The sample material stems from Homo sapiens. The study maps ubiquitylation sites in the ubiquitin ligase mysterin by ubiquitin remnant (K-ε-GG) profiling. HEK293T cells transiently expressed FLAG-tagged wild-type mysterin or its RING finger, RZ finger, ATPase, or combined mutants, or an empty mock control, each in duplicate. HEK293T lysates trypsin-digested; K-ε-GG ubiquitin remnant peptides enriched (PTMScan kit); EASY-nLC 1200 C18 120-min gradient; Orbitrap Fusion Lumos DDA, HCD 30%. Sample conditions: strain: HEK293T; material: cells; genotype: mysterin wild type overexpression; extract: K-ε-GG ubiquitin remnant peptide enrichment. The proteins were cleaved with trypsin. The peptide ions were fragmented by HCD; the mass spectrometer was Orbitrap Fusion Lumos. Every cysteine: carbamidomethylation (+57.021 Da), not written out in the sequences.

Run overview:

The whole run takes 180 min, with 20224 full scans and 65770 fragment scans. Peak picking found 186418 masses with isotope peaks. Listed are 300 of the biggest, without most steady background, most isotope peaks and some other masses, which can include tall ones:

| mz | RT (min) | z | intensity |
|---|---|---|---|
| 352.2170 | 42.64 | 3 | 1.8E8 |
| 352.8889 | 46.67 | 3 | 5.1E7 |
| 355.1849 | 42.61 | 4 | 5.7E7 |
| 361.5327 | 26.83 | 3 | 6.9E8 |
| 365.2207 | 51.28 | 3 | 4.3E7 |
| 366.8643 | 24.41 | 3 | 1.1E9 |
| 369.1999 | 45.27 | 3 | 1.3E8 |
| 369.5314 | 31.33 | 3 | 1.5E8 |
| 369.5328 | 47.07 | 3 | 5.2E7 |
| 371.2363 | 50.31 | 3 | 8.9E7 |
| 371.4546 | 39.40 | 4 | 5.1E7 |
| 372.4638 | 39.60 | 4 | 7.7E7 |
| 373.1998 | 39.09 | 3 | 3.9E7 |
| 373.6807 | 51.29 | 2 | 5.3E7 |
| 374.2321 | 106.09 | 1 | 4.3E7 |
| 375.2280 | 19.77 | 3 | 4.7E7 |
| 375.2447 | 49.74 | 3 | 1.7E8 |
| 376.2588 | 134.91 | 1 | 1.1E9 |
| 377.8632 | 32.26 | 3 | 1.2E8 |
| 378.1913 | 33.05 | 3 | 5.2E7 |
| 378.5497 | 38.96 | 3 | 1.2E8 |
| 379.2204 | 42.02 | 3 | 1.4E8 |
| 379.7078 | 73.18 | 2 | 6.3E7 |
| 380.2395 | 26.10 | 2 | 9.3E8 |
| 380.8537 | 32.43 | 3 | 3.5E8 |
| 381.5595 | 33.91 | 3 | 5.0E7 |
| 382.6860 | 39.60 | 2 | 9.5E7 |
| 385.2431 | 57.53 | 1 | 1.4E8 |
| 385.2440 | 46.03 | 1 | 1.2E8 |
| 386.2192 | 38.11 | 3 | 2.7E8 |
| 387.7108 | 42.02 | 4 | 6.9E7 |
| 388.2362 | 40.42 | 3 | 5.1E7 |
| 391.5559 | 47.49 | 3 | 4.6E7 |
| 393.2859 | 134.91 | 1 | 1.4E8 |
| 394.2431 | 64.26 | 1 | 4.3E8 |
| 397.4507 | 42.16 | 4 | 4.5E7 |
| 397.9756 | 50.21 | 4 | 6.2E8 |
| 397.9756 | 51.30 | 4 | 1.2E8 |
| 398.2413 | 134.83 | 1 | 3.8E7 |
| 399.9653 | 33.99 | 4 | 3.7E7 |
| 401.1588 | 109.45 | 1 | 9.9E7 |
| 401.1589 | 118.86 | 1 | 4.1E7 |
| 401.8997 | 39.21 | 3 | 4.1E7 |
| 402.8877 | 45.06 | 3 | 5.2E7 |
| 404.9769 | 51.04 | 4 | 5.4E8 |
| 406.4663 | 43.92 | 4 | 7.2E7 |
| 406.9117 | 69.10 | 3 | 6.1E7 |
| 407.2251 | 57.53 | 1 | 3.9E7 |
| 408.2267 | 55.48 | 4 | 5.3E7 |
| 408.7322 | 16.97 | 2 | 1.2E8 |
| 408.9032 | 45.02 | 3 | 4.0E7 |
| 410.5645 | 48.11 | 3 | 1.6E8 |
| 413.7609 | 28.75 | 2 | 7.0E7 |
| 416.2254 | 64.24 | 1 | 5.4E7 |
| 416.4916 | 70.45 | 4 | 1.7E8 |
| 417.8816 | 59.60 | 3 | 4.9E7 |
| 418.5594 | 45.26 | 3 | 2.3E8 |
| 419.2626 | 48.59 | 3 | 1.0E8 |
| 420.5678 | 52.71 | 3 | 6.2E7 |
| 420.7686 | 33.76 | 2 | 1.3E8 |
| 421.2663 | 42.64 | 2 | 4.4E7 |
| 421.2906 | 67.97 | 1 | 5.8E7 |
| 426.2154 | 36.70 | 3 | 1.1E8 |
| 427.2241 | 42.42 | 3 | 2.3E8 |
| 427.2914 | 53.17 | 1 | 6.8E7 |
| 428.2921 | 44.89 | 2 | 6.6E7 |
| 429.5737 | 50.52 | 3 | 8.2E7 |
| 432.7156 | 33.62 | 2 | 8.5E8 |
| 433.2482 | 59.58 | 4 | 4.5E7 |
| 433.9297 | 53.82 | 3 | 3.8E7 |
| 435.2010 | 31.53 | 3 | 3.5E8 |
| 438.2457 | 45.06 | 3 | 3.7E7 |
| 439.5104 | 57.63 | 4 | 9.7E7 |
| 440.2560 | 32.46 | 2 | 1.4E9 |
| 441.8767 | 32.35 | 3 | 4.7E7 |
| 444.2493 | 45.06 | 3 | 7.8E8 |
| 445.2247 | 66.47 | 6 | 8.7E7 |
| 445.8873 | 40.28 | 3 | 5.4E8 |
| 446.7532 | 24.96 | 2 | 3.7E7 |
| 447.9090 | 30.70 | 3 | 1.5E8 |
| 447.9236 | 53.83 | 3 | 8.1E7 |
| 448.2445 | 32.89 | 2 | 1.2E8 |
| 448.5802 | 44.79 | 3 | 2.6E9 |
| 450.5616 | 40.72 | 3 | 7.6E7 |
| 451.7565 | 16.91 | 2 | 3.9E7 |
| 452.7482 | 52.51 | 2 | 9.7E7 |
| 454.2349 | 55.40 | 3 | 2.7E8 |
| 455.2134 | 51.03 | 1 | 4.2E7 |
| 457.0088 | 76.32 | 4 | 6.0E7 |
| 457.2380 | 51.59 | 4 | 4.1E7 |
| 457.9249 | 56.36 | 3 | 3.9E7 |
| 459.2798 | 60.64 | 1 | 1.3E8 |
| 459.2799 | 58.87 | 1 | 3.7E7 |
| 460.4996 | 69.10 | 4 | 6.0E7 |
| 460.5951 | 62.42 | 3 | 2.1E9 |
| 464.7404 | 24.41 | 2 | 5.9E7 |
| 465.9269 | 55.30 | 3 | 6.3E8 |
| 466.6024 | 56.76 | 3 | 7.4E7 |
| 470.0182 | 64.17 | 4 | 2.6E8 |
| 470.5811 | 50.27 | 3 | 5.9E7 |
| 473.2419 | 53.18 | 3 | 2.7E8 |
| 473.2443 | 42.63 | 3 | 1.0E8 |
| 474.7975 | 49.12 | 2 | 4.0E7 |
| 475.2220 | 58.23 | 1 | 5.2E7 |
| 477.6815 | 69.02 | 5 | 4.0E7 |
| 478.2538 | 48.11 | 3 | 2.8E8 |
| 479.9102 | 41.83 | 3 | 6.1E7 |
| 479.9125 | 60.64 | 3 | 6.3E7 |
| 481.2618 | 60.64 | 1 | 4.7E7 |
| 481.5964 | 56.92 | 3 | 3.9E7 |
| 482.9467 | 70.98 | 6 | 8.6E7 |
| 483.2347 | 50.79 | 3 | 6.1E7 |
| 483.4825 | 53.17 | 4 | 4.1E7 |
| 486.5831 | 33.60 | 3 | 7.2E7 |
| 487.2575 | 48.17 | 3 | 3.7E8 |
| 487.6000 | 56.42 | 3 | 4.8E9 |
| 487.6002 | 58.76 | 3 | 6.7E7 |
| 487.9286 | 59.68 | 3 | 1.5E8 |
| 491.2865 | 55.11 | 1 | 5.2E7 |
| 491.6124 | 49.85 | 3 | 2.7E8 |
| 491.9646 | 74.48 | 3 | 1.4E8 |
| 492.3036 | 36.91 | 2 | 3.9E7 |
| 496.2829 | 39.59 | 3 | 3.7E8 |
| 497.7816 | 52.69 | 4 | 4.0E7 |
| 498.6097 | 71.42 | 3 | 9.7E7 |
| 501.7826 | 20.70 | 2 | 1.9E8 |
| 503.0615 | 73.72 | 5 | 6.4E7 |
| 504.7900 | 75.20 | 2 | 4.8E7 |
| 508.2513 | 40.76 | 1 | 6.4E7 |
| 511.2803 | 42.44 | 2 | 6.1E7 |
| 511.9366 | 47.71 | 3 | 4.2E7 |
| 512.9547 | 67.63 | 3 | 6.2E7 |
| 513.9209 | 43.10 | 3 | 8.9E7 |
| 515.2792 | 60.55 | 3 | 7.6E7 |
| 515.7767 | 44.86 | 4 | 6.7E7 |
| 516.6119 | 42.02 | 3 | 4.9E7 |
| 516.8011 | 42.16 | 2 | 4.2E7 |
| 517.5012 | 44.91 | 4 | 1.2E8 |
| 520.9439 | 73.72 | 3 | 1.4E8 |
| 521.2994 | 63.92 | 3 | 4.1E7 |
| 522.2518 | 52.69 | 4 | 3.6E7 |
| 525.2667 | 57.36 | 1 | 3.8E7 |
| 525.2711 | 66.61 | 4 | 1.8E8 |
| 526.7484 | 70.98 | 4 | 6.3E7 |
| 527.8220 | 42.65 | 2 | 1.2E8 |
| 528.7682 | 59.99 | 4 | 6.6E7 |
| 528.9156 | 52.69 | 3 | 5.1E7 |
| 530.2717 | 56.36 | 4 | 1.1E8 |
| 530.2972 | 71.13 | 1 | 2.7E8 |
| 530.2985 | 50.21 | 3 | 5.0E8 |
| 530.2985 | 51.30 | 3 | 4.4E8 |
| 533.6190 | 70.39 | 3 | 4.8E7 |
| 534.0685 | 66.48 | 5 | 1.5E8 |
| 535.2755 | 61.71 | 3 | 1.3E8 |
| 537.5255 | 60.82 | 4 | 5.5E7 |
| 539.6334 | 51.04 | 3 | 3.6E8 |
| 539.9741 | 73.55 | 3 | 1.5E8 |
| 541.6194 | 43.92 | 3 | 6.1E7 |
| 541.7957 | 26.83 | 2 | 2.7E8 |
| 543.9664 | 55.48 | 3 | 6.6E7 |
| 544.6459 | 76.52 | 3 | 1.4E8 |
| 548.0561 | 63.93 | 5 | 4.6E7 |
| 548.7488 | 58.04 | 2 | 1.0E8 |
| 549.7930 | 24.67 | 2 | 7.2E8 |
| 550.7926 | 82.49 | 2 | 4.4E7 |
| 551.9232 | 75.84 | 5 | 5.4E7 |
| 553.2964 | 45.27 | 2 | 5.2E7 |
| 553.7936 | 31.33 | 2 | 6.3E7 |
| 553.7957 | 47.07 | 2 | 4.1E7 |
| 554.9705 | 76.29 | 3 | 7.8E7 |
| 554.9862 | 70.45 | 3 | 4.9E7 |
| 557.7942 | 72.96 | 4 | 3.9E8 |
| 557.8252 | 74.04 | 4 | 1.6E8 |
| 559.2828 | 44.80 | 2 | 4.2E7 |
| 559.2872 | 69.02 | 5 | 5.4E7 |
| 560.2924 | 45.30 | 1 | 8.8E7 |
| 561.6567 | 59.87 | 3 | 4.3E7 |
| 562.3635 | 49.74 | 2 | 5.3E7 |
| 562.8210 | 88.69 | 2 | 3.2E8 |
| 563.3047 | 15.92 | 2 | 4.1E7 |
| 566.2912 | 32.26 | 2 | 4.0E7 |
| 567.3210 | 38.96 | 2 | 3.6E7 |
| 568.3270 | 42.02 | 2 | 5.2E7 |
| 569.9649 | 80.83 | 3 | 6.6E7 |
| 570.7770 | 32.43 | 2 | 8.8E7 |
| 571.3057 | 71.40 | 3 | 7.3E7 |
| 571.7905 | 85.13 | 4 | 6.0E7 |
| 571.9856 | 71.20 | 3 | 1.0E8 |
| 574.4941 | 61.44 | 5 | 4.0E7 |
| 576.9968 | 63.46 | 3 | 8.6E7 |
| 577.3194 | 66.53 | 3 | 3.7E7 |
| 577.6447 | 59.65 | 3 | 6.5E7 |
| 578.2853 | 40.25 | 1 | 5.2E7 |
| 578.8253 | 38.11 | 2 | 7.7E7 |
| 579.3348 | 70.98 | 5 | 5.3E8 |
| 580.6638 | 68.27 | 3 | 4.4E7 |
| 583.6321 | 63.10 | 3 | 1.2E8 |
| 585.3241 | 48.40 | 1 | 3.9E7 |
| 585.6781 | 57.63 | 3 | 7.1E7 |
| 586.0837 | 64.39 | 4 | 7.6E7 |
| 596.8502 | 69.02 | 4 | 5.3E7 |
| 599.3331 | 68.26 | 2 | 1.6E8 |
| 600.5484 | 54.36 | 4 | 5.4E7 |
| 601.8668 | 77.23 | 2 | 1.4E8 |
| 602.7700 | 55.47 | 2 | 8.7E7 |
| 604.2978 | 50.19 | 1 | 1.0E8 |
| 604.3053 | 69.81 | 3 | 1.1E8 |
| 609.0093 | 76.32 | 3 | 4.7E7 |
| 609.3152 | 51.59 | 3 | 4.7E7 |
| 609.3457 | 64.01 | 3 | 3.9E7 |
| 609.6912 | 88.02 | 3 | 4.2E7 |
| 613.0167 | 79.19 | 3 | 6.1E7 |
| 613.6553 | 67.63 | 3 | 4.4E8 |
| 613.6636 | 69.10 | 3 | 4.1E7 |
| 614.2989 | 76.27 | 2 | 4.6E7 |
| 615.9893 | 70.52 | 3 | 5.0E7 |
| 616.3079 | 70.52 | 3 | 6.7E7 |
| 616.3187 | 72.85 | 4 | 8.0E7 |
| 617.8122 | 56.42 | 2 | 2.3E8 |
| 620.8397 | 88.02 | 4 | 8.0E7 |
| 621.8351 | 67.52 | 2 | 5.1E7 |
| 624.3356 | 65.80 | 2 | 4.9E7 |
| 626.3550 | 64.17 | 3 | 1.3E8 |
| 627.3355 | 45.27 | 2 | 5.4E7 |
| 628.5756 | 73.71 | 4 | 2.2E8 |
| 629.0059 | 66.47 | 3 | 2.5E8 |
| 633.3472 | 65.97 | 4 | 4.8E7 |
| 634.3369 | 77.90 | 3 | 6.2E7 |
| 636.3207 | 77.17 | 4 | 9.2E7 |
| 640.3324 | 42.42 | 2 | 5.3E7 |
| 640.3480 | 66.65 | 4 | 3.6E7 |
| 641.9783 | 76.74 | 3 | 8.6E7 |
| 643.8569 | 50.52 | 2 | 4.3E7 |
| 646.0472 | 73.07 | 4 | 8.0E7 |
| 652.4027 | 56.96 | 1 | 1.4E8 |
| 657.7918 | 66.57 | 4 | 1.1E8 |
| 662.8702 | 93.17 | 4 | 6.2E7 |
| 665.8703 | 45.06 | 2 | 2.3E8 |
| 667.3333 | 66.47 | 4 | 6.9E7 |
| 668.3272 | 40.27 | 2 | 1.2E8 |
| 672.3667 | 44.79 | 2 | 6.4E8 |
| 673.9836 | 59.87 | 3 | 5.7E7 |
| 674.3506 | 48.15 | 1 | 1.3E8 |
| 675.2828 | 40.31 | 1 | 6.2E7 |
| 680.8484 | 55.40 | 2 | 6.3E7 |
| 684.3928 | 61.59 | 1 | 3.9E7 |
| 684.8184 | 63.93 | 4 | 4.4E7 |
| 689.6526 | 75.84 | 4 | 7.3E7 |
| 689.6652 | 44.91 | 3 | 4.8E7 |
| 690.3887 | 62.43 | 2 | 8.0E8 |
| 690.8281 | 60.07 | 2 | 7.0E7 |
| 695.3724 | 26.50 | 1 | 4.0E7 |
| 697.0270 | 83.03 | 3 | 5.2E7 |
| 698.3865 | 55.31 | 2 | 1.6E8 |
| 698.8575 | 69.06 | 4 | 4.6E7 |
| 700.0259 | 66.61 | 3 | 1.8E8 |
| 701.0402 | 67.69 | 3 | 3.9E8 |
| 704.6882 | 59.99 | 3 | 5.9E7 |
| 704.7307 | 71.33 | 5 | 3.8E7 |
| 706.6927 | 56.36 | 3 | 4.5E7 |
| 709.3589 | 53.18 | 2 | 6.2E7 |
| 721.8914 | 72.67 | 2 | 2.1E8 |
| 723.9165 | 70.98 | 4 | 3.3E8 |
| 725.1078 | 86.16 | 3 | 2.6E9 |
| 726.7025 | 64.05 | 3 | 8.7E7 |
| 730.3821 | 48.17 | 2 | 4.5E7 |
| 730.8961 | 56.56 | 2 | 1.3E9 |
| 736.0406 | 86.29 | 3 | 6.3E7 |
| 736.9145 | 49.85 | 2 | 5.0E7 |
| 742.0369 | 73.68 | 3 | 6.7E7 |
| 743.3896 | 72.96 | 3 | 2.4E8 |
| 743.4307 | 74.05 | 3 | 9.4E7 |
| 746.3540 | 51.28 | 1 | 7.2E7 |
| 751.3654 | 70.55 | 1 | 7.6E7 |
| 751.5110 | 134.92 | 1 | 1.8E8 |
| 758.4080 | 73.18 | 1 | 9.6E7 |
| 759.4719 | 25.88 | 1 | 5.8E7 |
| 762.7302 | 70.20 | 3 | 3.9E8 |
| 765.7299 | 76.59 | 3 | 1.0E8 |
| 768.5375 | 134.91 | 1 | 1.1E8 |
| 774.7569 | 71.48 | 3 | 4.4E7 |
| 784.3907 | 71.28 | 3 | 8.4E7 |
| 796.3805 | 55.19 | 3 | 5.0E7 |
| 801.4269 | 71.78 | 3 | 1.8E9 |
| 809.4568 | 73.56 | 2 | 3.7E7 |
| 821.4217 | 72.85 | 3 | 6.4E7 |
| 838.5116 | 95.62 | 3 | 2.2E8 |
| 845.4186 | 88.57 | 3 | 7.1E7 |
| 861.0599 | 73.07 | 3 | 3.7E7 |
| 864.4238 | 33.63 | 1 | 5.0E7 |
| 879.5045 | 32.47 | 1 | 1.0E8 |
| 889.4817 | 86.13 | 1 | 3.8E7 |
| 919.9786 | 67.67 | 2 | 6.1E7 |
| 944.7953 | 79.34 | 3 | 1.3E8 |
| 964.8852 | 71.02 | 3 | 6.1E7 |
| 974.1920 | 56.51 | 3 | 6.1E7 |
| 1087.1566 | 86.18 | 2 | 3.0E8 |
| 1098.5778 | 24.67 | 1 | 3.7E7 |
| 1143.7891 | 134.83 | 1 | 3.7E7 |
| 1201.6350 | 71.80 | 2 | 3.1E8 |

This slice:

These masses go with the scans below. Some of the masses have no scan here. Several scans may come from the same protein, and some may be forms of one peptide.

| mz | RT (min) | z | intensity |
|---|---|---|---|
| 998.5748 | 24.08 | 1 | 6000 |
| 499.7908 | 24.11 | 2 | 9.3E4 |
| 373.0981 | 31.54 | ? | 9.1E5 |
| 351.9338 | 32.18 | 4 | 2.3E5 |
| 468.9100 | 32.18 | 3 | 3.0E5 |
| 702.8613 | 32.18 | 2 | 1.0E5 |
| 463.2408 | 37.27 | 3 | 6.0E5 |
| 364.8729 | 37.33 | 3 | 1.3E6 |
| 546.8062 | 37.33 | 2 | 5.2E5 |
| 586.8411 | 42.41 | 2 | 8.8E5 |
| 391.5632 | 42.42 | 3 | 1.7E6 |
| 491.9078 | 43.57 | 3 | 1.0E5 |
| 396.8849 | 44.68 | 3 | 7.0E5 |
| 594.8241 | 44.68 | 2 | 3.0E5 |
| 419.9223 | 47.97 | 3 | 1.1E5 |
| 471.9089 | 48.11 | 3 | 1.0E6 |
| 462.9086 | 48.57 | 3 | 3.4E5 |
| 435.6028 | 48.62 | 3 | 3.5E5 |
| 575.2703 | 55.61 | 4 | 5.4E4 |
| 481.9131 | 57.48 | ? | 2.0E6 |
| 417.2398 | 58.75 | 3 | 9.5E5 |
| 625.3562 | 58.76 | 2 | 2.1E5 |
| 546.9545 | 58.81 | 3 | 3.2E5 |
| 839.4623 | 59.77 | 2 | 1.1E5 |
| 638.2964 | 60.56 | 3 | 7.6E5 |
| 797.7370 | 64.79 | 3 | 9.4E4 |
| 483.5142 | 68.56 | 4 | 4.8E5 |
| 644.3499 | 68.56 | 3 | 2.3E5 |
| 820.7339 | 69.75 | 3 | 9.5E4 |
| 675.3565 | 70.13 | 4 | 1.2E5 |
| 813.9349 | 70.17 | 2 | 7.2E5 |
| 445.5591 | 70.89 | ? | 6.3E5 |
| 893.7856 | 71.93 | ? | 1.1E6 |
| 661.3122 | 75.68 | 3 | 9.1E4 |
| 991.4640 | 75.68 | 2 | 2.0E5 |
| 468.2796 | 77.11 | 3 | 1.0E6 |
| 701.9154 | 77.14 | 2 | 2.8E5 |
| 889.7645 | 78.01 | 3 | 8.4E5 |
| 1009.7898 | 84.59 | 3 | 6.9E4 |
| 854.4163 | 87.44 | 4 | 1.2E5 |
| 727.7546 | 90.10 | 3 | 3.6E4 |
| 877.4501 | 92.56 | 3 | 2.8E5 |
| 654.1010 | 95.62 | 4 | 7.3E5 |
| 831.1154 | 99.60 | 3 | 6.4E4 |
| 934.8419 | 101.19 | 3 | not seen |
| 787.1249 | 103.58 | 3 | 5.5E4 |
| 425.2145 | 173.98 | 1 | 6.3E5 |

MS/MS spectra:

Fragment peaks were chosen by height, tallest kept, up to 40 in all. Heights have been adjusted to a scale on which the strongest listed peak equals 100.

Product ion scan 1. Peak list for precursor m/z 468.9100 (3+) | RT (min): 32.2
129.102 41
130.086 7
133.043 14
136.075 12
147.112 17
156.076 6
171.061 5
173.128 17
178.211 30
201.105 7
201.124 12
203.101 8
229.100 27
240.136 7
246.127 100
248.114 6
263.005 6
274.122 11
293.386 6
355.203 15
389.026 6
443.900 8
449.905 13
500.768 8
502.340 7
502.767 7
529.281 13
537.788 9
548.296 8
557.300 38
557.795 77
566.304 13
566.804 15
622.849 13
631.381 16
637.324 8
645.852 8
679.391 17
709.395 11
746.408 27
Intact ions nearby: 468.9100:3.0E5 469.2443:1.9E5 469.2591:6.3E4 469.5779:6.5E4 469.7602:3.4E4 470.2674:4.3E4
Fragment ions: 147.112 [y1 +K]; 502.340 [y3 +K(gg)L]; 631.381 [y4 +E]; 746.408 [y5 +D]; 566.304 [y8(2+) +QEK]; 622.849 [y9(2+) +I]; 274.122 [b2 +CI]; 129.102 [y1-H2O]; 130.086 [y1-NH3]; 557.300 [y8-H2O(2+)]; 557.795 [y8-NH3(2+)]; 133.043 [a1]; 246.127 [a2]; 566.804 [y8(2+)+i]
Ranked matches:
1) CIQEKDEK(gg)LK (prob. 0.98)
Source protein: Kinectin (KTN1, Q86UP2)

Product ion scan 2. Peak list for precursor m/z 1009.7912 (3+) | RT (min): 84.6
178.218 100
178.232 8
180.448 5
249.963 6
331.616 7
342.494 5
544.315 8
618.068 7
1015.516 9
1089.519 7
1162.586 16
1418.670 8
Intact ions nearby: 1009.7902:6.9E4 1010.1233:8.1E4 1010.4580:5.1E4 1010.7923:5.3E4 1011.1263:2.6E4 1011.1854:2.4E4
Fragment ions: 544.315 [y4]; 1015.516 [y8]; 1162.586 [y9 +F]
Ranked matches:
1) MNESDAWFEEK(gg)QQQFENLDQQLR (prob. 0.60)
Source protein: Sorting nexin-2 (SNX2, O60749), if the peptide is right

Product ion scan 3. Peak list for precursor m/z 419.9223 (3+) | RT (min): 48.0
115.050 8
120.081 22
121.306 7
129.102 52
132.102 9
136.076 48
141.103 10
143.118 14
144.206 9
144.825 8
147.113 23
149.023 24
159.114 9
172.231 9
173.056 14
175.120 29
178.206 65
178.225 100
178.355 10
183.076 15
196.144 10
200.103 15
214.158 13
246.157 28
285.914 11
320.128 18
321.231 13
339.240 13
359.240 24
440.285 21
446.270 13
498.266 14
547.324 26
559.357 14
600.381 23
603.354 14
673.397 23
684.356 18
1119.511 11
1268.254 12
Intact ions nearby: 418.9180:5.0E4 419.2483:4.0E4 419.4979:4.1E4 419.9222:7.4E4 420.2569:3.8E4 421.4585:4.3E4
Fragment ions: none made
Ranked matches: no reliable match

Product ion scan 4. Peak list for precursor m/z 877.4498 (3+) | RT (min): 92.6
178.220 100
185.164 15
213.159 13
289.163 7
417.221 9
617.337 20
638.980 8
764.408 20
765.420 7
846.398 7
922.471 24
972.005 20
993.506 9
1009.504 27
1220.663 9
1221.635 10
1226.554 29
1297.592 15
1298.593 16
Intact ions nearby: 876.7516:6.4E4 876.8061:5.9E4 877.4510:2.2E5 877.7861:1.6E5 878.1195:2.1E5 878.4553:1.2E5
Fragment ions: 289.163 [y2 +NR]; 417.221 [y3 +Q]; 617.337 [y5 +TV]; 764.408 [y6 +F]; 922.471 [y8 +GT]; 1009.504 [y9 +S]; 1226.554 [y11 +GC]; 1297.592 [y12 +A]; 213.159 [b2 +VI]; 1220.663 [b9]; 185.164 [a2]; 1298.593 [y12+i]
Ranked matches:
1) VILK(gg)NFLYDIAGCSGTFTVQNR (prob. 0.90)
Source protein: GMP synthase [glutamine-hydrolyzing] (GMPS, P49915)

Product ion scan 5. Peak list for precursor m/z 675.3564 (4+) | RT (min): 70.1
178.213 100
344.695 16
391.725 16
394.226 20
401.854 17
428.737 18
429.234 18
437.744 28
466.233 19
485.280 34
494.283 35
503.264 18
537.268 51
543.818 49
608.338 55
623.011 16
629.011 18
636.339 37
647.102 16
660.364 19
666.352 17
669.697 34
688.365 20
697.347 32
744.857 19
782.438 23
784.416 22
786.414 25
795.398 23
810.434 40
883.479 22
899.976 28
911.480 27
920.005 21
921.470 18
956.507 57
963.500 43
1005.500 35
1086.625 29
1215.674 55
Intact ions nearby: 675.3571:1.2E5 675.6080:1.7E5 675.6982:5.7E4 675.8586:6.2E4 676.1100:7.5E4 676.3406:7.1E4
Fragment ions: 466.233 [y4]; 537.268 [y5 +A]; 636.339 [y6 +V]; 744.857 [y13(2+)]; 784.416 [b7]; 883.479 [b8 +V]; 688.365 [b18(3+)]; 795.398 [b15-NH3(2+)]
Ranked matches:
1) GLQKEEVVLLTHGDSVDK(gg)VADGFK (prob. 0.90)
Source protein: GMP synthase [glutamine-hydrolyzing] (GMPS, P49915)

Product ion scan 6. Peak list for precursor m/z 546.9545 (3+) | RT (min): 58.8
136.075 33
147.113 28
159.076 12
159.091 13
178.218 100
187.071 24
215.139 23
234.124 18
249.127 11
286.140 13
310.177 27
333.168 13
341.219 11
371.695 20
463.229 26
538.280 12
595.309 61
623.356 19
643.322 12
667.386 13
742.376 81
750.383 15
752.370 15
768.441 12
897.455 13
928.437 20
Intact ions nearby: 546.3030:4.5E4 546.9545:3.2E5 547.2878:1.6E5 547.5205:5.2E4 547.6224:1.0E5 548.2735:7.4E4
Fragment ions: 147.113 [y1 +K]; 310.177 [y2 +Y]; 538.280 [y4 +EV]; 595.309 [y5 +G]; 742.376 [y6 +F]; 371.695 [y6(2+)]; 928.437 [y8 +GE]; 768.441 [b7]; 623.356 [b5-NH3]; 159.076 [internal GE-CO]; 187.071 [internal GE]; 286.140 [internal GEV]; 341.219 [internal VIGA]; 136.075 [Imm-Y]
Ranked matches:
1) QK(gg)VIGAGEFGEVYK (prob. 0.99)
Source protein: Ephrin type-A receptor 2 (EPHA2, P29317)

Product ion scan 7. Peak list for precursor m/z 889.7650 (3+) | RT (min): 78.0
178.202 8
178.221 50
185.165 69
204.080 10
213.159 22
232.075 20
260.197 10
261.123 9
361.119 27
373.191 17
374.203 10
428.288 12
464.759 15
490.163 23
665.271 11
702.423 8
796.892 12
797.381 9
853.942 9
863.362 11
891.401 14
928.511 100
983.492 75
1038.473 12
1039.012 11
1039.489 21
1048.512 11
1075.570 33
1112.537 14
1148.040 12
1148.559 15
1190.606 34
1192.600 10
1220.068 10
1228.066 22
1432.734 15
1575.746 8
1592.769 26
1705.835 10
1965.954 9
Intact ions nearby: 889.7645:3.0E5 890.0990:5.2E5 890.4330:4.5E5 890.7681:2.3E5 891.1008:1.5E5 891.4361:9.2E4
Fragment ions: 260.197 [y2 +LK]; 702.423 [y6]; 928.511 [y8 +PE]; 464.759 [y8(2+)]; 1075.570 [y9 +F]; 1190.606 [y10 +D]; 1432.734 [y11 +K(gg)]; 1592.769 [y12 +C]; 796.892 [y12(2+)]; 1965.954 [y15 +PYI]; 983.492 [y15(2+)]; 1112.537 [y17(2+) +EE]; 1148.040 [y18(2+) +A]; 1228.066 [y19(2+) +C]; 213.159 [b2 +VI]; 373.191 [b3 +C]; 1575.746 [y12-NH3]; 1039.012 [y16-H2O(2+)]; 1039.489 [y16-NH3(2+)]; 185.165 [a2]; 204.080 [internal CA-CO]; 232.075 [internal CA]; 261.123 [internal PY]; 361.119 [internal CAE]; 490.163 [internal CAEE]; 665.271 [internal CK(gg)DF]; 891.401 [internal PYICK(gg)D]
Ranked matches:
1) VICAEEPYICK(gg)DFPETNNILK (prob. 0.99)
Source protein: GMP synthase [glutamine-hydrolyzing] (GMPS, P49915)

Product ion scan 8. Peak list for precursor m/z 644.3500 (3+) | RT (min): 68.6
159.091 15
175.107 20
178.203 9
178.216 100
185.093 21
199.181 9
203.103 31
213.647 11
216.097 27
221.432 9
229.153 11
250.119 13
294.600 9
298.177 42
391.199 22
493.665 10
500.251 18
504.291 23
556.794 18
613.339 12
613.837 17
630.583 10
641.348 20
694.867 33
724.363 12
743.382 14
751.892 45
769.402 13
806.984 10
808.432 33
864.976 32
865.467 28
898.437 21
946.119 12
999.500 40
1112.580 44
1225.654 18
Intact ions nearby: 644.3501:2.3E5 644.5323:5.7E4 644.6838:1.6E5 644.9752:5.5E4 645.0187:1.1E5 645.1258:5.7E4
Fragment ions: 504.291 [y3 +SK(gg)R]; 641.348 [y4 +H]; 769.402 [y5 +Q]; 898.437 [y6 +E]; 999.500 [y7 +T]; 500.251 [y7(2+)]; 1112.580 [y8 +L]; 556.794 [y8(2+)]; 1225.654 [y9 +I]; 613.339 [y9(2+)]; 694.867 [y10(2+) +Y]; 751.892 [y11(2+) +N]; 808.432 [y12(2+) +L]; 864.976 [y13(2+) +L]; 203.103 [b2 +TT]; 743.382 [y11-NH3(2+)]; 185.093 [b2-H2O]; 298.177 [b3-H2O]; 175.107 [a2]; 391.199 [internal LNY]; 613.837 [y9(2+)+i]
Ranked matches:
1) TTLLNYILTEQHSK(gg)R (prob. 0.99)
Source protein: Zinc-regulated GTPase metalloprotein activator 1A (ZNG1A, Q9BRT8) (or a close relative)

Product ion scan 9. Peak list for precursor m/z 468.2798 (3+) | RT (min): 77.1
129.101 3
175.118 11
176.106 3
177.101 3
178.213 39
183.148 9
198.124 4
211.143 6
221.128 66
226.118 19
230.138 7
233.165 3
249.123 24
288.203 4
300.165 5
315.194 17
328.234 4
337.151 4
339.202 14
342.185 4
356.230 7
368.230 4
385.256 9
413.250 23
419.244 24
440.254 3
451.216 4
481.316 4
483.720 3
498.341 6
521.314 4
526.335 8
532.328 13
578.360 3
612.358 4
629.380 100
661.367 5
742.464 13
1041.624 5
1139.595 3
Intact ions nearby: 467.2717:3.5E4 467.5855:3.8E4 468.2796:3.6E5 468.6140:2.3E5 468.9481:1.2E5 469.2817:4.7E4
Fragment ions: 175.118 [y1 +R]; 288.203 [y2 +L]; 419.244 [y3 +M]; 532.328 [y4 +I]; 629.380 [y5 +P]; 315.194 [y5(2+)]; 742.464 [y6 +I]; 1041.624 [y8 +GK(gg)]; 521.314 [y8(2+)]; 249.123 [b2 +TF]; 661.367 [b5 +IGK(gg)]; 612.358 [y5-NH3]; 221.128 [a2]; 183.148 [internal IP-CO]; 211.143 [internal IP]; 300.165 [internal GK(gg)]; 328.234 [internal K(gg)I-CO]; 342.185 [internal PIM]; 356.230 [internal K(gg)I]; 413.250 [internal IGK(gg)]; 526.335 [internal IGK(gg)I]
Ranked matches:
1) TFIGK(gg)IPIMLR (prob. 0.99)
Source protein: DNA-directed RNA polymerase II subunit RPB2 (POLR2B, P30876)

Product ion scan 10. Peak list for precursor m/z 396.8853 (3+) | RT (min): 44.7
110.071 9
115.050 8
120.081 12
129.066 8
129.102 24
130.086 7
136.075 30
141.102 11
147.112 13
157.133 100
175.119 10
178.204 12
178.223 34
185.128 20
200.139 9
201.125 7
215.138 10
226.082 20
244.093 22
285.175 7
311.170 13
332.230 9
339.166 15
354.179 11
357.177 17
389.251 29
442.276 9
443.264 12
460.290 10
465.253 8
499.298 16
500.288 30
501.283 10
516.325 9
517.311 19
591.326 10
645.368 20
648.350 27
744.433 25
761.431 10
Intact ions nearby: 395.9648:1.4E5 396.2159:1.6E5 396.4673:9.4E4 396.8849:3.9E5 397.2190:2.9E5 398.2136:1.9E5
Fragment ions: 147.112 [y1 +K]; 389.251 [y2 +K(gg)]; 517.311 [y3 +Q]; 648.350 [y4 +M]; 761.431 [y5 +L]; 185.128 [b2 +AI]; 129.102 [y1-H2O]; 130.086 [y1-NH3]; 499.298 [y3-H2O]; 500.288 [y3-NH3]; 157.133 [a2]; 339.166 [internal IEN-H2O]; 357.177 [internal IEN]
Ranked matches:
1) AIENLMQK(gg)K (prob. 0.99)
Source protein: Zinc-regulated GTPase metalloprotein activator 1A (ZNG1A, Q9BRT8) (or a close relative)

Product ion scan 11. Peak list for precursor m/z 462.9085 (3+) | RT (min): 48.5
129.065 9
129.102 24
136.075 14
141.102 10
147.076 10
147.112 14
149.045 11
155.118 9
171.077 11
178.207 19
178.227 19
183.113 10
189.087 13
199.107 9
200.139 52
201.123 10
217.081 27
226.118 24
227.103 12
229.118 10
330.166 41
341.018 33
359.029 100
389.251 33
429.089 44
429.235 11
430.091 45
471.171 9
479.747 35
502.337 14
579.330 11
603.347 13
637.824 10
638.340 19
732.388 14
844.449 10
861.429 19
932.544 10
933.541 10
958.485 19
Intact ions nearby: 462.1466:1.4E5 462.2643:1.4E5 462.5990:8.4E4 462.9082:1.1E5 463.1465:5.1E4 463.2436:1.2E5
Fragment ions: 147.112 [y1 +K]; 389.251 [y2 +K(gg)]; 603.347 [y4 +DV]; 732.388 [y5 +E]; 861.429 [y6 +E]; 958.485 [y7 +P]; 479.747 [y7(2+)]; 217.081 [b2 +TD]; 330.166 [b3 +L]; 429.235 [b4 +V]; 129.102 [y1-H2O]; 189.087 [a2]; 471.171 [internal PEED]
Ranked matches:
1) TDLVPEEDVK(gg)K (prob. 0.99)
Source protein: Zinc-regulated GTPase metalloprotein activator 1A (ZNG1A, Q9BRT8) (or a close relative)

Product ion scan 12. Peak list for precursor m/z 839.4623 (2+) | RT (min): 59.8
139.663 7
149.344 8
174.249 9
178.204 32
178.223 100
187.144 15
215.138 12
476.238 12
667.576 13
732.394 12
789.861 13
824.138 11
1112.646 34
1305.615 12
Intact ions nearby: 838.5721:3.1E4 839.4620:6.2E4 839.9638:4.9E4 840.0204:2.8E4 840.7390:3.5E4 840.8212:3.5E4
Fragment ions: 476.238 [y4]; 1112.646 [y9]; 732.394 [y12(2+) +YTS]; 215.138 [b2 +TI]; 187.144 [a2]
Ranked matches:
1) TIYTSPIK(gg)ALSNQK (prob. 0.60)
Source protein: Superkiller complex protein 2 (SKIC2, Q15477), if the peptide is right

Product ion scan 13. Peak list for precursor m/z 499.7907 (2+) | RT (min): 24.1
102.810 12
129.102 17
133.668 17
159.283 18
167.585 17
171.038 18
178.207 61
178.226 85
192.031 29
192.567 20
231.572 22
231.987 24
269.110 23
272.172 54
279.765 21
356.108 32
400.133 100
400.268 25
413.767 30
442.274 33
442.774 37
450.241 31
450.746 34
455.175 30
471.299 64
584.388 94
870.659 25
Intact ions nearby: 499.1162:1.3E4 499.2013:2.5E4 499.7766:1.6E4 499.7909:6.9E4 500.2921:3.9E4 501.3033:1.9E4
Fragment ions: 272.172 [y2 +PR]; 400.268 [y3 +K]; 471.299 [y4 +A]; 584.388 [y5 +L]; 413.767 [y6(2+) +K(gg)]; 442.274 [y7(2+) +G]; 442.774 [y7(2+)+i]
Ranked matches:
1) DGK(gg)LAKPR (prob. 0.99)
Source protein: DNA-directed RNA polymerase II subunit RPB2 (POLR2B, P30876)

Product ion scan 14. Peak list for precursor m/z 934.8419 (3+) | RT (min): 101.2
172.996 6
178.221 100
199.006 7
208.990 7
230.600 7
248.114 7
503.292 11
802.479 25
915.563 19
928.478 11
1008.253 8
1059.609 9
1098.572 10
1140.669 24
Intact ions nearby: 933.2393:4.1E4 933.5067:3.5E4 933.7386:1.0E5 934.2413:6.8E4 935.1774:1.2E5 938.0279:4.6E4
Fragment ions: 503.292 [y5]; 802.479 [y8 +SVI]; 915.563 [y9 +L]; 1140.669 [y11 +PQ]; 928.478 [b7]; 1098.572 [b9 +GI]
Ranked matches:
1) SELENIK(gg)GIFVFGNPQLSVIALGSR (prob. 0.90)
Source protein: Sphingosine-1-phosphate lyase 1 (SGPL1, O95470)

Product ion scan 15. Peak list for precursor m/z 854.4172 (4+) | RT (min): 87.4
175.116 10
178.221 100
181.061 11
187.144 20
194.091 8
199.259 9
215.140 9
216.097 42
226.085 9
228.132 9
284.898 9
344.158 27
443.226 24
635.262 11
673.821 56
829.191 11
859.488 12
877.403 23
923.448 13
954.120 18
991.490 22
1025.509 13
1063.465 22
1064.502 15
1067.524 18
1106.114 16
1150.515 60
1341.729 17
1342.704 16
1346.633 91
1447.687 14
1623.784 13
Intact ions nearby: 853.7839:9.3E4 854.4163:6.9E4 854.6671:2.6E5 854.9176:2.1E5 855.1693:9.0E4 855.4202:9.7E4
Fragment ions: 175.116 [y1 +R]; 635.262 [y5]; 877.403 [y6 +K(gg)]; 1063.465 [y7 +W]; 1150.515 [y8 +S]; 1346.633 [y10 +PV]; 673.821 [y10(2+)]; 1447.687 [y11 +T]; 991.490 [y24(3+)]; 216.097 [b2 +SQ]; 344.158 [b3 +Q]; 443.226 [b4 +V]
Ranked matches:
1) SQQVIVQGVHELYDLEETPVSWK(gg)DDTER (prob. 0.90)
Source protein: Zinc-regulated GTPase metalloprotein activator 1A (ZNG1A, Q9BRT8) (or a close relative)

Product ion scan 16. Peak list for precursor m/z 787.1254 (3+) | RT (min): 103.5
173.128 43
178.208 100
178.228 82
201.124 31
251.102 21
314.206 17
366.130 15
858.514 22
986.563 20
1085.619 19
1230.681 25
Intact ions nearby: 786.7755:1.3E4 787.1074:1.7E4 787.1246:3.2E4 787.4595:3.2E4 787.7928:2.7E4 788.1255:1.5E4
Fragment ions: 858.514 [y7]; 986.563 [y8 +Q]; 1085.619 [y9 +V]; 201.124 [b2 +TV]; 314.206 [b3 +I]; 173.128 [a2]
Ranked matches:
1) TVIIK(gg)YLESLVQTQQQLIK (prob. 0.90)
Source protein: Sorting nexin-2 (SNX2, O60749)

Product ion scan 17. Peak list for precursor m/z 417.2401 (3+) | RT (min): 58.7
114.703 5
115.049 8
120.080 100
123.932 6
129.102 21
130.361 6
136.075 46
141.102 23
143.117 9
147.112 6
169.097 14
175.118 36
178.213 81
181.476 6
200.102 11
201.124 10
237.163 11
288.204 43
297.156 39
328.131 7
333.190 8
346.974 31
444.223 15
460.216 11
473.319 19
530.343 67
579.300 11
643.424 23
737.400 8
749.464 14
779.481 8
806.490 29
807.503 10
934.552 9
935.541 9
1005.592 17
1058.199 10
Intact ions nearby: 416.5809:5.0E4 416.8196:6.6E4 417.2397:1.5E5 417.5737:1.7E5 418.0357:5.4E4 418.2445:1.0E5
Fragment ions: 175.118 [y1 +R]; 288.204 [y2 +L]; 530.343 [y3 +K(gg)]; 643.424 [y4 +L]; 806.490 [y5 +Y]; 934.552 [y6 +Q]; 1005.592 [y7 +A]; 444.223 [b4]; 141.102 [internal PA-CO]; 169.097 [internal PA]; 200.102 [internal AQ]; 297.156 [internal PAQ]; 120.080 [Imm-F]; 136.075 [Imm-Y]
Ranked matches:
1) FPAQYLK(gg)LR (prob. 0.99)
Source protein: Superkiller complex protein 2 (SKIC2, Q15477)

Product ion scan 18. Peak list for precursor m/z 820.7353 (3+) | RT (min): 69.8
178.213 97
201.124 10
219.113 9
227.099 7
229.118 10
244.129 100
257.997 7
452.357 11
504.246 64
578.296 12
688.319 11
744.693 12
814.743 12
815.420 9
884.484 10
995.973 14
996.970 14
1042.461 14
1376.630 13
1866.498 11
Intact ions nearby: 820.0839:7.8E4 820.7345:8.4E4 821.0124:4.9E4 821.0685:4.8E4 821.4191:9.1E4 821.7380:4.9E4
Fragment ions: 1042.461 [y9]; 688.319 [y12(2+) +PHV]; 995.973 [y16(2+)]; 744.693 [y18(3+) +LQ]; 229.118 [b2 +EV]; 201.124 [a2]; 814.743 [precursor-H2O(3+)]
Ranked matches:
1) EVLQK(gg)EMLPHVGVSDFCETK (prob. 0.60)
Source protein: DNA-directed RNA polymerase II subunit RPB2 (POLR2B, P30876), if the peptide is right

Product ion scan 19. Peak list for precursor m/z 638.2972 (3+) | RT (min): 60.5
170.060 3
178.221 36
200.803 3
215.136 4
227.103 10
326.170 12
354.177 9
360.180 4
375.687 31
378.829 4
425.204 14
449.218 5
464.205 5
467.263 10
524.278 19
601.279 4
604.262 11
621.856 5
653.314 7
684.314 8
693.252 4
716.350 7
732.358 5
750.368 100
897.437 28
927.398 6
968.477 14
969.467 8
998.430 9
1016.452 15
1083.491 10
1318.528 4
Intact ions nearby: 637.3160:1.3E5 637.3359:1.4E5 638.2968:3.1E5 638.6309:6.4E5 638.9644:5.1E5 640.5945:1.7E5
Fragment ions: 425.204 [y3 +YDK]; 524.278 [y4 +V]; 653.314 [y5 +E]; 750.368 [y6 +P]; 375.687 [y6(2+)]; 897.437 [y7 +F]; 449.218 [y7(2+)]; 968.477 [y8 +A]; 1083.491 [y9 +D]; 1016.452 [b8]; 732.358 [y6-H2O]; 354.177 [b2-H2O]; 467.263 [b3-H2O]; 684.314 [b5-H2O]; 927.398 [b7-H2O]; 464.205 [b7-H2O(2+)]; 998.430 [b8-H2O]; 227.103 [internal PE]; 326.170 [internal PEV]; 604.262 [internal PEVYD]
Ranked matches:
1) EK(gg)LGCQDAFPEVYDK (prob. 0.99)
Source protein: Delta(24)-sterol reductase (DHCR24, Q15392)

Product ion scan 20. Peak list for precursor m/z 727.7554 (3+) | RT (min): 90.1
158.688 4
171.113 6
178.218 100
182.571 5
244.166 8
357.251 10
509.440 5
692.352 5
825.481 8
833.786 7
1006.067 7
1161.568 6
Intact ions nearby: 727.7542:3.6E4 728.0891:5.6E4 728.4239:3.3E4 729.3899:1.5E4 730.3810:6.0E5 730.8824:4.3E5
Fragment ions: 244.166 [y2 +PK]; 357.251 [y3 +L]; 1006.067 [y18(2+)]; 171.113 [b2 +GL]; 825.481 [y14-NH3(2+)]
Ranked matches:
1) GLGSTVQEIDLTGVK(gg)LVLPK (prob. 0.60)
Source protein: Isochorismatase domain-containing protein 1 (ISOC1, Q96CN7), if the peptide is right

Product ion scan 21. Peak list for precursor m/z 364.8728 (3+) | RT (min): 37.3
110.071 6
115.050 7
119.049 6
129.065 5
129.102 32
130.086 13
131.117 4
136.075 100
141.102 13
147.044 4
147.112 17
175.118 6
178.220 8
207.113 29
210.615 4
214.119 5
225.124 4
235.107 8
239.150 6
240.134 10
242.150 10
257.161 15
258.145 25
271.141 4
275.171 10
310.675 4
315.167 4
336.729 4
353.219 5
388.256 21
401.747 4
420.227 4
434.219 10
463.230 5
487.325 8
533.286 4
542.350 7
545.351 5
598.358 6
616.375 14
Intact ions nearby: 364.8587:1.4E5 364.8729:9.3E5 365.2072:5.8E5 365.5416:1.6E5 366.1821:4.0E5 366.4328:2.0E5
Fragment ions: 147.112 [y1 +K]; 275.171 [y2 +Q]; 388.256 [y3 +L]; 487.325 [y4 +V]; 235.107 [b2 +YA]; 129.102 [y1-H2O]; 130.086 [y1-NH3]; 257.161 [y2-H2O]; 258.145 [y2-NH3]; 598.358 [y5-H2O]; 207.113 [a2]; 242.150 [internal LQ]; 136.075 [Imm-Y]
Ranked matches:
1) YAK(gg)EVLQK (prob. 0.99)
Source protein: DNA-directed RNA polymerase II subunit RPB2 (POLR2B, P30876)

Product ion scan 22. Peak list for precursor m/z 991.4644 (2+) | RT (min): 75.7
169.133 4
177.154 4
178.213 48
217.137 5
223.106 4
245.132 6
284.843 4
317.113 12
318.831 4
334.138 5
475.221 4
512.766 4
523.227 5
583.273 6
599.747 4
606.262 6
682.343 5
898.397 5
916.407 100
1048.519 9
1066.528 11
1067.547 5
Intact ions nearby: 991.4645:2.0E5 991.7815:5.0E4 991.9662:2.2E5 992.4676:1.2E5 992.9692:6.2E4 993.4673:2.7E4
Fragment ions: 334.138 [y2 +WE]; 916.407 [y8]; 245.132 [b2 +IM]; 523.227 [b4 +YD]; 1066.528 [b8]; 898.397 [y8-H2O]; 1048.519 [b8-H2O]; 217.137 [a2]; 583.273 [internal PPGTTE]
Ranked matches:
1) IMYDLTSK(gg)PPGTTEWE (prob. 0.90)
Source protein: GMP synthase [glutamine-hydrolyzing] (GMPS, P49915)

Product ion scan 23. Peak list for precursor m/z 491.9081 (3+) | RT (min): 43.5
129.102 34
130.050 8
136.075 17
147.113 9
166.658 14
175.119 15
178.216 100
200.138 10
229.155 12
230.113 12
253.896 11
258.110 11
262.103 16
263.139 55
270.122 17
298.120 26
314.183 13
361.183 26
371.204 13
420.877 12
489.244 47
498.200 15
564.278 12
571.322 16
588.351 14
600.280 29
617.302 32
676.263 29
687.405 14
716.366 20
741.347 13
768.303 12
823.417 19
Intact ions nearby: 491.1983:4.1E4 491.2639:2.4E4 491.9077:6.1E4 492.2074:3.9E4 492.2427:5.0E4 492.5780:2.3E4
Fragment ions: 175.119 [y1 +R]; 361.183 [y3 +GE]; 489.244 [y4 +Q]; 617.302 [y5 +Q]; 716.366 [y6 +V]; 600.280 [y5-NH3]; 298.120 [b2-H2O]; 498.200 [b4-H2O]
Ranked matches:
1) EWEAK(gg)VQQGER (prob. 0.99)
Source protein: Sorting nexin-2 (SNX2, O60749)

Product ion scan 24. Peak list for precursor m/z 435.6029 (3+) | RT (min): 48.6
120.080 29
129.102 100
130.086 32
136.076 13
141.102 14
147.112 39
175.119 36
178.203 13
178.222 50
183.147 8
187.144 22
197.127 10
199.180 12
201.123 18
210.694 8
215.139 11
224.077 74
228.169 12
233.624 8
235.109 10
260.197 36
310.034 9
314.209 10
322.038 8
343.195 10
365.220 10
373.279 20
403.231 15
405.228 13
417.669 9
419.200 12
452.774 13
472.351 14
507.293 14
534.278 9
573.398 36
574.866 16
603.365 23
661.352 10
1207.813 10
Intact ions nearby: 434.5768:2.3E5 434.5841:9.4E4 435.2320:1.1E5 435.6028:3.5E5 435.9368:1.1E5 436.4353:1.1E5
Fragment ions: 147.112 [y1 +K]; 260.197 [y2 +I]; 373.279 [y3 +I]; 187.144 [y3(2+)]; 472.351 [y4 +V]; 573.398 [y5 +T]; 603.365 [y9(2+)]; 228.169 [b2 +VK]; 343.195 [b3 +D]; 129.102 [y1-H2O]; 130.086 [y1-NH3]; 314.209 [internal TVI]; 120.080 [Imm-F]
Ranked matches:
1) VKDFK(gg)TVIIK (prob. 0.99)
Source protein: Sorting nexin-2 (SNX2, O60749)

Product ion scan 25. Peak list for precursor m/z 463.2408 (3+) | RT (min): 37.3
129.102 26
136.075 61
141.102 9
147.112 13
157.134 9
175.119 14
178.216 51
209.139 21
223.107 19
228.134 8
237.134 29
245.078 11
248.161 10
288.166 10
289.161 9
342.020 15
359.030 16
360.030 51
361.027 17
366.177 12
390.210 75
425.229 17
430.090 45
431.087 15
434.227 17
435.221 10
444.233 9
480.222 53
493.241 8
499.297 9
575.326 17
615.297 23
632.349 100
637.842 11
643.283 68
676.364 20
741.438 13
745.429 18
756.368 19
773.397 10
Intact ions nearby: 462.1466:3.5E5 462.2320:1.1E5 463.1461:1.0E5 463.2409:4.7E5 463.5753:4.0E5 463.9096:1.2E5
Fragment ions: 175.119 [y1 +R]; 289.161 [y2 +N]; 390.210 [y3 +T]; 632.349 [y4 +K(gg)]; 745.429 [y5 +L]; 237.134 [b2 +HV]; 366.177 [b3 +E]; 480.222 [b4 +N]; 643.283 [b5 +Y]; 756.368 [b6 +L]; 209.139 [a2]; 136.075 [Imm-Y]
Ranked matches:
1) HVENYLK(gg)TNR (prob. 0.99)
Source protein: Delta(24)-sterol reductase (DHCR24, Q15392)

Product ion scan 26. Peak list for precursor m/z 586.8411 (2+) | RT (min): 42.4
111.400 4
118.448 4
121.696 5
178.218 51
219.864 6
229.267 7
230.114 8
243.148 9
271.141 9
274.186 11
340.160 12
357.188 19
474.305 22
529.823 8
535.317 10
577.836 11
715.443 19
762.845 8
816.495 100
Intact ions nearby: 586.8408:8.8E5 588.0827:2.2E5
Fragment ions: 274.186 [y2 +VR]; 474.305 [y4 +SL]; 715.443 [y6 +QI]; 816.495 [y7 +T]; 529.823 [y8(2+) +K(gg)]; 357.188 [b2 +NK(gg)]; 340.160 [b2-NH3]; 577.836 [precursor-H2O(2+)]; 230.114 [internal TQ]
Ranked matches:
1) NK(gg)TQISLVR (prob. 0.99)
Source protein: DNA-directed RNA polymerase II subunit RPB2 (POLR2B, P30876)

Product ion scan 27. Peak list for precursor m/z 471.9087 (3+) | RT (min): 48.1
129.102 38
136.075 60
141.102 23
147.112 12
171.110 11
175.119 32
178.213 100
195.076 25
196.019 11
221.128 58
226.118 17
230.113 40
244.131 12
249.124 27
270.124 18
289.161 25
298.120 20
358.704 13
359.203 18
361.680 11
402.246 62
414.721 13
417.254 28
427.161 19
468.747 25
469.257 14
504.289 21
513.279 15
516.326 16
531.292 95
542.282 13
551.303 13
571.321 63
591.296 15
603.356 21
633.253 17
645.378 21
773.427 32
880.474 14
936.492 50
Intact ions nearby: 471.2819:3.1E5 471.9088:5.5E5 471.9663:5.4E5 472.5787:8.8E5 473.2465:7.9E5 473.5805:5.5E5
Fragment ions: 175.119 [y1 +R]; 289.161 [y2 +N]; 402.246 [y3 +L]; 531.292 [y4 +E]; 773.427 [y5 +K(gg)]; 936.492 [y6 +Y]; 468.747 [y6(2+)]; 542.282 [y7(2+) +F]; 230.113 [b2 +TQ]; 513.279 [y4-H2O]; 136.075 [Imm-Y]
Ranked matches:
1) TQTFYK(gg)ELNR (prob. 0.99)
Source protein: Integrator complex subunit 14 (INTS14, Q96SY0)

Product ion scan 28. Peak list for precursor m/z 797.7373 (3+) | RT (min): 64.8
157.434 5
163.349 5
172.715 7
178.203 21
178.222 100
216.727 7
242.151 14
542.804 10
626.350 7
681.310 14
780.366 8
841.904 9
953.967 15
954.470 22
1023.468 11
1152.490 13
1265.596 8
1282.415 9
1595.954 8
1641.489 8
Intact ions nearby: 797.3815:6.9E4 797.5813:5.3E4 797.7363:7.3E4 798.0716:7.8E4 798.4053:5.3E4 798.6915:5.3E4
Fragment ions: 681.310 [y5]; 780.366 [y6 +V]; 1023.468 [y8 +NE]; 1152.490 [y9 +E]; 1265.596 [y10 +L]; 242.151 [b2 +LQ]
Ranked matches:
1) LQLK(gg)QTQTALENEVYCNPK (prob. 0.90)
Source protein: Centriole and centriolar satellite protein OFD1 (OFD1, O75665)

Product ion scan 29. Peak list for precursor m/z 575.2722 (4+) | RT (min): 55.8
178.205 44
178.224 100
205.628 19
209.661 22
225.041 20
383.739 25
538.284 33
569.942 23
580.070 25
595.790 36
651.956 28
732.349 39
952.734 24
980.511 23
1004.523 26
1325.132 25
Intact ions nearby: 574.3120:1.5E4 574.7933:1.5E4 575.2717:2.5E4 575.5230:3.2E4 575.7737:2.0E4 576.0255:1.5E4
Fragment ions: 538.284 [y9(2+)]; 595.790 [y10(2+) +D]; 732.349 [y12(2+) +SW]
Ranked matches:
1) K(gg)CMTTVSWDGDKLQCVQK (prob. 0.60)
Source protein: Retinol-binding protein 1 (RBP1, P09455), if the peptide is right

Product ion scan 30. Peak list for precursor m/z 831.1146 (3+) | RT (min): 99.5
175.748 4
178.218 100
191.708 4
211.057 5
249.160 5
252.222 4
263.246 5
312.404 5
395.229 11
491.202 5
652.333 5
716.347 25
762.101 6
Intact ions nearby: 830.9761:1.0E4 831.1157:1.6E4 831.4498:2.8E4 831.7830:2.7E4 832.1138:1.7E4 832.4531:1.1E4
Fragment ions: 716.347 [y6]; 395.229 [b4]; 652.333 [b7 +ADA]
Ranked matches:
1) (pyro)-QVALADAILINK(gg)TDLVPEEDVK (prob. 0.60)
Source protein: Zinc-regulated GTPase metalloprotein activator 1A (ZNG1A, Q9BRT8) (or a close relative), if the peptide is right

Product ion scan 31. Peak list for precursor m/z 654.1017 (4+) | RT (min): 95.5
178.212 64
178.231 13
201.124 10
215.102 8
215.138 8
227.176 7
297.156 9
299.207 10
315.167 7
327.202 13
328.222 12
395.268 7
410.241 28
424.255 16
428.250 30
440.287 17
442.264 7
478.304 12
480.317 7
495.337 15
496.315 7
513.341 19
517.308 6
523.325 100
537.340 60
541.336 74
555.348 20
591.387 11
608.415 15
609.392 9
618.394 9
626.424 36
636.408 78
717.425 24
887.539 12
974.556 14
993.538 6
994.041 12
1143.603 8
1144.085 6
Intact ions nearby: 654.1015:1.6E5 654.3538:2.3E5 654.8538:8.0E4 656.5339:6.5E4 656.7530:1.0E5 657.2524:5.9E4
Fragment ions: 517.308 [y3 +QK(gg)K]; 717.425 [y5 +SL]; 887.539 [y7 +GI]; 974.556 [y8 +S]; 993.538 [y17(2+)]; 1143.603 [y20(2+) +SNV]; 215.102 [b2 +VD]; 994.041 [y17(2+)+i]
Ranked matches:
1) VDLSNVLDLHAFDSLSGISLQK(gg)K (prob. 0.80)
2) VDLSNVLDLHAFDSLSGISLQKK(gg) (prob. 0.10)
Source protein: Zinc-regulated GTPase metalloprotein activator 1A (ZNG1A, Q9BRT8) (or a close relative)

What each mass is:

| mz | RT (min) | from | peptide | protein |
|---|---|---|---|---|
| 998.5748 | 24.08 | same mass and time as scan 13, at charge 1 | DGK(gg)LAKPR | POLR2B |
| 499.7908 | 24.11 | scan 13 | DGK(gg)LAKPR | POLR2B |
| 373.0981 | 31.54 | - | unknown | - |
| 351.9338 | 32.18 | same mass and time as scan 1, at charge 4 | CIQEKDEK(gg)LK | KTN1 |
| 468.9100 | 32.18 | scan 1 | CIQEKDEK(gg)LK | KTN1 |
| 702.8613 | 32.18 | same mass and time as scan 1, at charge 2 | CIQEKDEK(gg)LK | KTN1 |
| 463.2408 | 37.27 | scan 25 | HVENYLK(gg)TNR | DHCR24 |
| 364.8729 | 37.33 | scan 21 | YAK(gg)EVLQK | POLR2B |
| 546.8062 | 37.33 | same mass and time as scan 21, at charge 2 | YAK(gg)EVLQK | POLR2B |
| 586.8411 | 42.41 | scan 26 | NK(gg)TQISLVR | POLR2B |
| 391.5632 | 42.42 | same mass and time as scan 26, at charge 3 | NK(gg)TQISLVR | POLR2B |
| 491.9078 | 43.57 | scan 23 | EWEAK(gg)VQQGER | SNX2 |
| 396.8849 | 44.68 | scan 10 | AIENLMQK(gg)K | ZNG1A (or a close relative) |
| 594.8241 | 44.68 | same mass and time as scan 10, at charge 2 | AIENLMQK(gg)K | ZNG1A (or a close relative) |
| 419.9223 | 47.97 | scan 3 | unknown | - |
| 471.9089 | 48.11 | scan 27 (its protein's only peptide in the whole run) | TQTFYK(gg)ELNR | INTS14 (rests on one peptide) |
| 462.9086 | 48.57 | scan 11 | TDLVPEEDVK(gg)K | ZNG1A (or a close relative) |
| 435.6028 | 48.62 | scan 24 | VKDFK(gg)TVIIK | SNX2 |
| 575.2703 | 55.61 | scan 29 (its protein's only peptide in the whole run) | K(gg)CMTTVSWDGDKLQCVQK (uncertain) | RBP1, if the peptide is right (rests on one peptide) |
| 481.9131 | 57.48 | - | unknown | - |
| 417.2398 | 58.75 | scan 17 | FPAQYLK(gg)LR | SKIC2 |
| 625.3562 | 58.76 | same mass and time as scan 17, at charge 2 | FPAQYLK(gg)LR | SKIC2 |
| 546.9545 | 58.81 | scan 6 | QK(gg)VIGAGEFGEVYK | EPHA2 |
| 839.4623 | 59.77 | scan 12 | TIYTSPIK(gg)ALSNQK (uncertain) | SKIC2, if the peptide is right |
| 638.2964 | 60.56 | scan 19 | EK(gg)LGCQDAFPEVYDK | DHCR24 |
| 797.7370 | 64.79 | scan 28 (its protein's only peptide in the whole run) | LQLK(gg)QTQTALENEVYCNPK | OFD1 (rests on one peptide) |
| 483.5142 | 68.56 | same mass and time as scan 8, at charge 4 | TTLLNYILTEQHSK(gg)R | ZNG1A (or a close relative) |
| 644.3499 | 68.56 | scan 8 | TTLLNYILTEQHSK(gg)R | ZNG1A (or a close relative) |
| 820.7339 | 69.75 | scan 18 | EVLQK(gg)EMLPHVGVSDFCETK (uncertain) | POLR2B, if the peptide is right |
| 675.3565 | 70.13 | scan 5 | GLQKEEVVLLTHGDSVDK(gg)VADGFK | GMPS |
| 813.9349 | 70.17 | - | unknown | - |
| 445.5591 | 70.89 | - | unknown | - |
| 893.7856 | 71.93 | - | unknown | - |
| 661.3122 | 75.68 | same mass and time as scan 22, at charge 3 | IMYDLTSK(gg)PPGTTEWE | GMPS |
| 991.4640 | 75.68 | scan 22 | IMYDLTSK(gg)PPGTTEWE | GMPS |
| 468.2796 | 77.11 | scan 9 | TFIGK(gg)IPIMLR | POLR2B |
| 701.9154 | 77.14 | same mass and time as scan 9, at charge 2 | TFIGK(gg)IPIMLR | POLR2B |
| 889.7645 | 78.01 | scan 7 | VICAEEPYICK(gg)DFPETNNILK | GMPS |
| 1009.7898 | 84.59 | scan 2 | MNESDAWFEEK(gg)QQQFENLDQQLR (uncertain) | SNX2, if the peptide is right |
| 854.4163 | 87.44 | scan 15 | SQQVIVQGVHELYDLEETPVSWK(gg)DDTER | ZNG1A (or a close relative) |
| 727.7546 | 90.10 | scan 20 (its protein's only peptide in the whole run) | GLGSTVQEIDLTGVK(gg)LVLPK (uncertain) | ISOC1, if the peptide is right (rests on one peptide) |
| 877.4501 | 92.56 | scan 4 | VILK(gg)NFLYDIAGCSGTFTVQNR | GMPS |
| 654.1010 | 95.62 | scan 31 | VDLSNVLDLHAFDSLSGISLQK(gg)K (site uncertain) | ZNG1A (or a close relative) |
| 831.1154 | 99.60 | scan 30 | (pyro)-QVALADAILINK(gg)TDLVPEEDVK (uncertain) | ZNG1A (or a close relative), if the peptide is right |
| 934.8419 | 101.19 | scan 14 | SELENIK(gg)GIFVFGNPQLSVIALGSR | SGPL1 |
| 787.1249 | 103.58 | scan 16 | TVIIK(gg)YLESLVQTQQQLIK | SNX2 |
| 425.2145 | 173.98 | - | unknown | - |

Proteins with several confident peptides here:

- Scans 4, 5, 7 and 22: 4 peptides of GMP synthase [glutamine-hydrolyzing] (GMPS, P49915). These scans cover residues 142-165, 201-222, 447-467 and 678-693 of its 693 residues.
- Scans 8, 10, 11, 15 and 31: 5 peptides of Zinc-regulated GTPase metalloprotein activator 1A (ZNG1A, Q9BRT8). These scans cover residues 56-70, 119-127, 205-215, 237-259 and 326-353 of its 395 residues. Each could also come from a close relative. Scan 30 may belong here too.
- Scans 9, 13, 21 and 26: 4 peptides of DNA-directed RNA polymerase II subunit RPB2 (POLR2B, P30876). These scans cover residues 147-157, 338-345, 492-499 and 1142-1150 of its 1174 residues. Scan 18 may belong here too.
- Scans 16, 23 and 24: 3 peptides of Sorting nexin-2 (SNX2, O60749). These scans cover residues 452-462 and 483-506 of its 519 residues. Scan 2 may belong here too.
- Scans 19 and 25: 2 peptides of Delta(24)-sterol reductase (DHCR24, Q15392). These scans cover residues 307-316 and 495-509 of its 516 residues.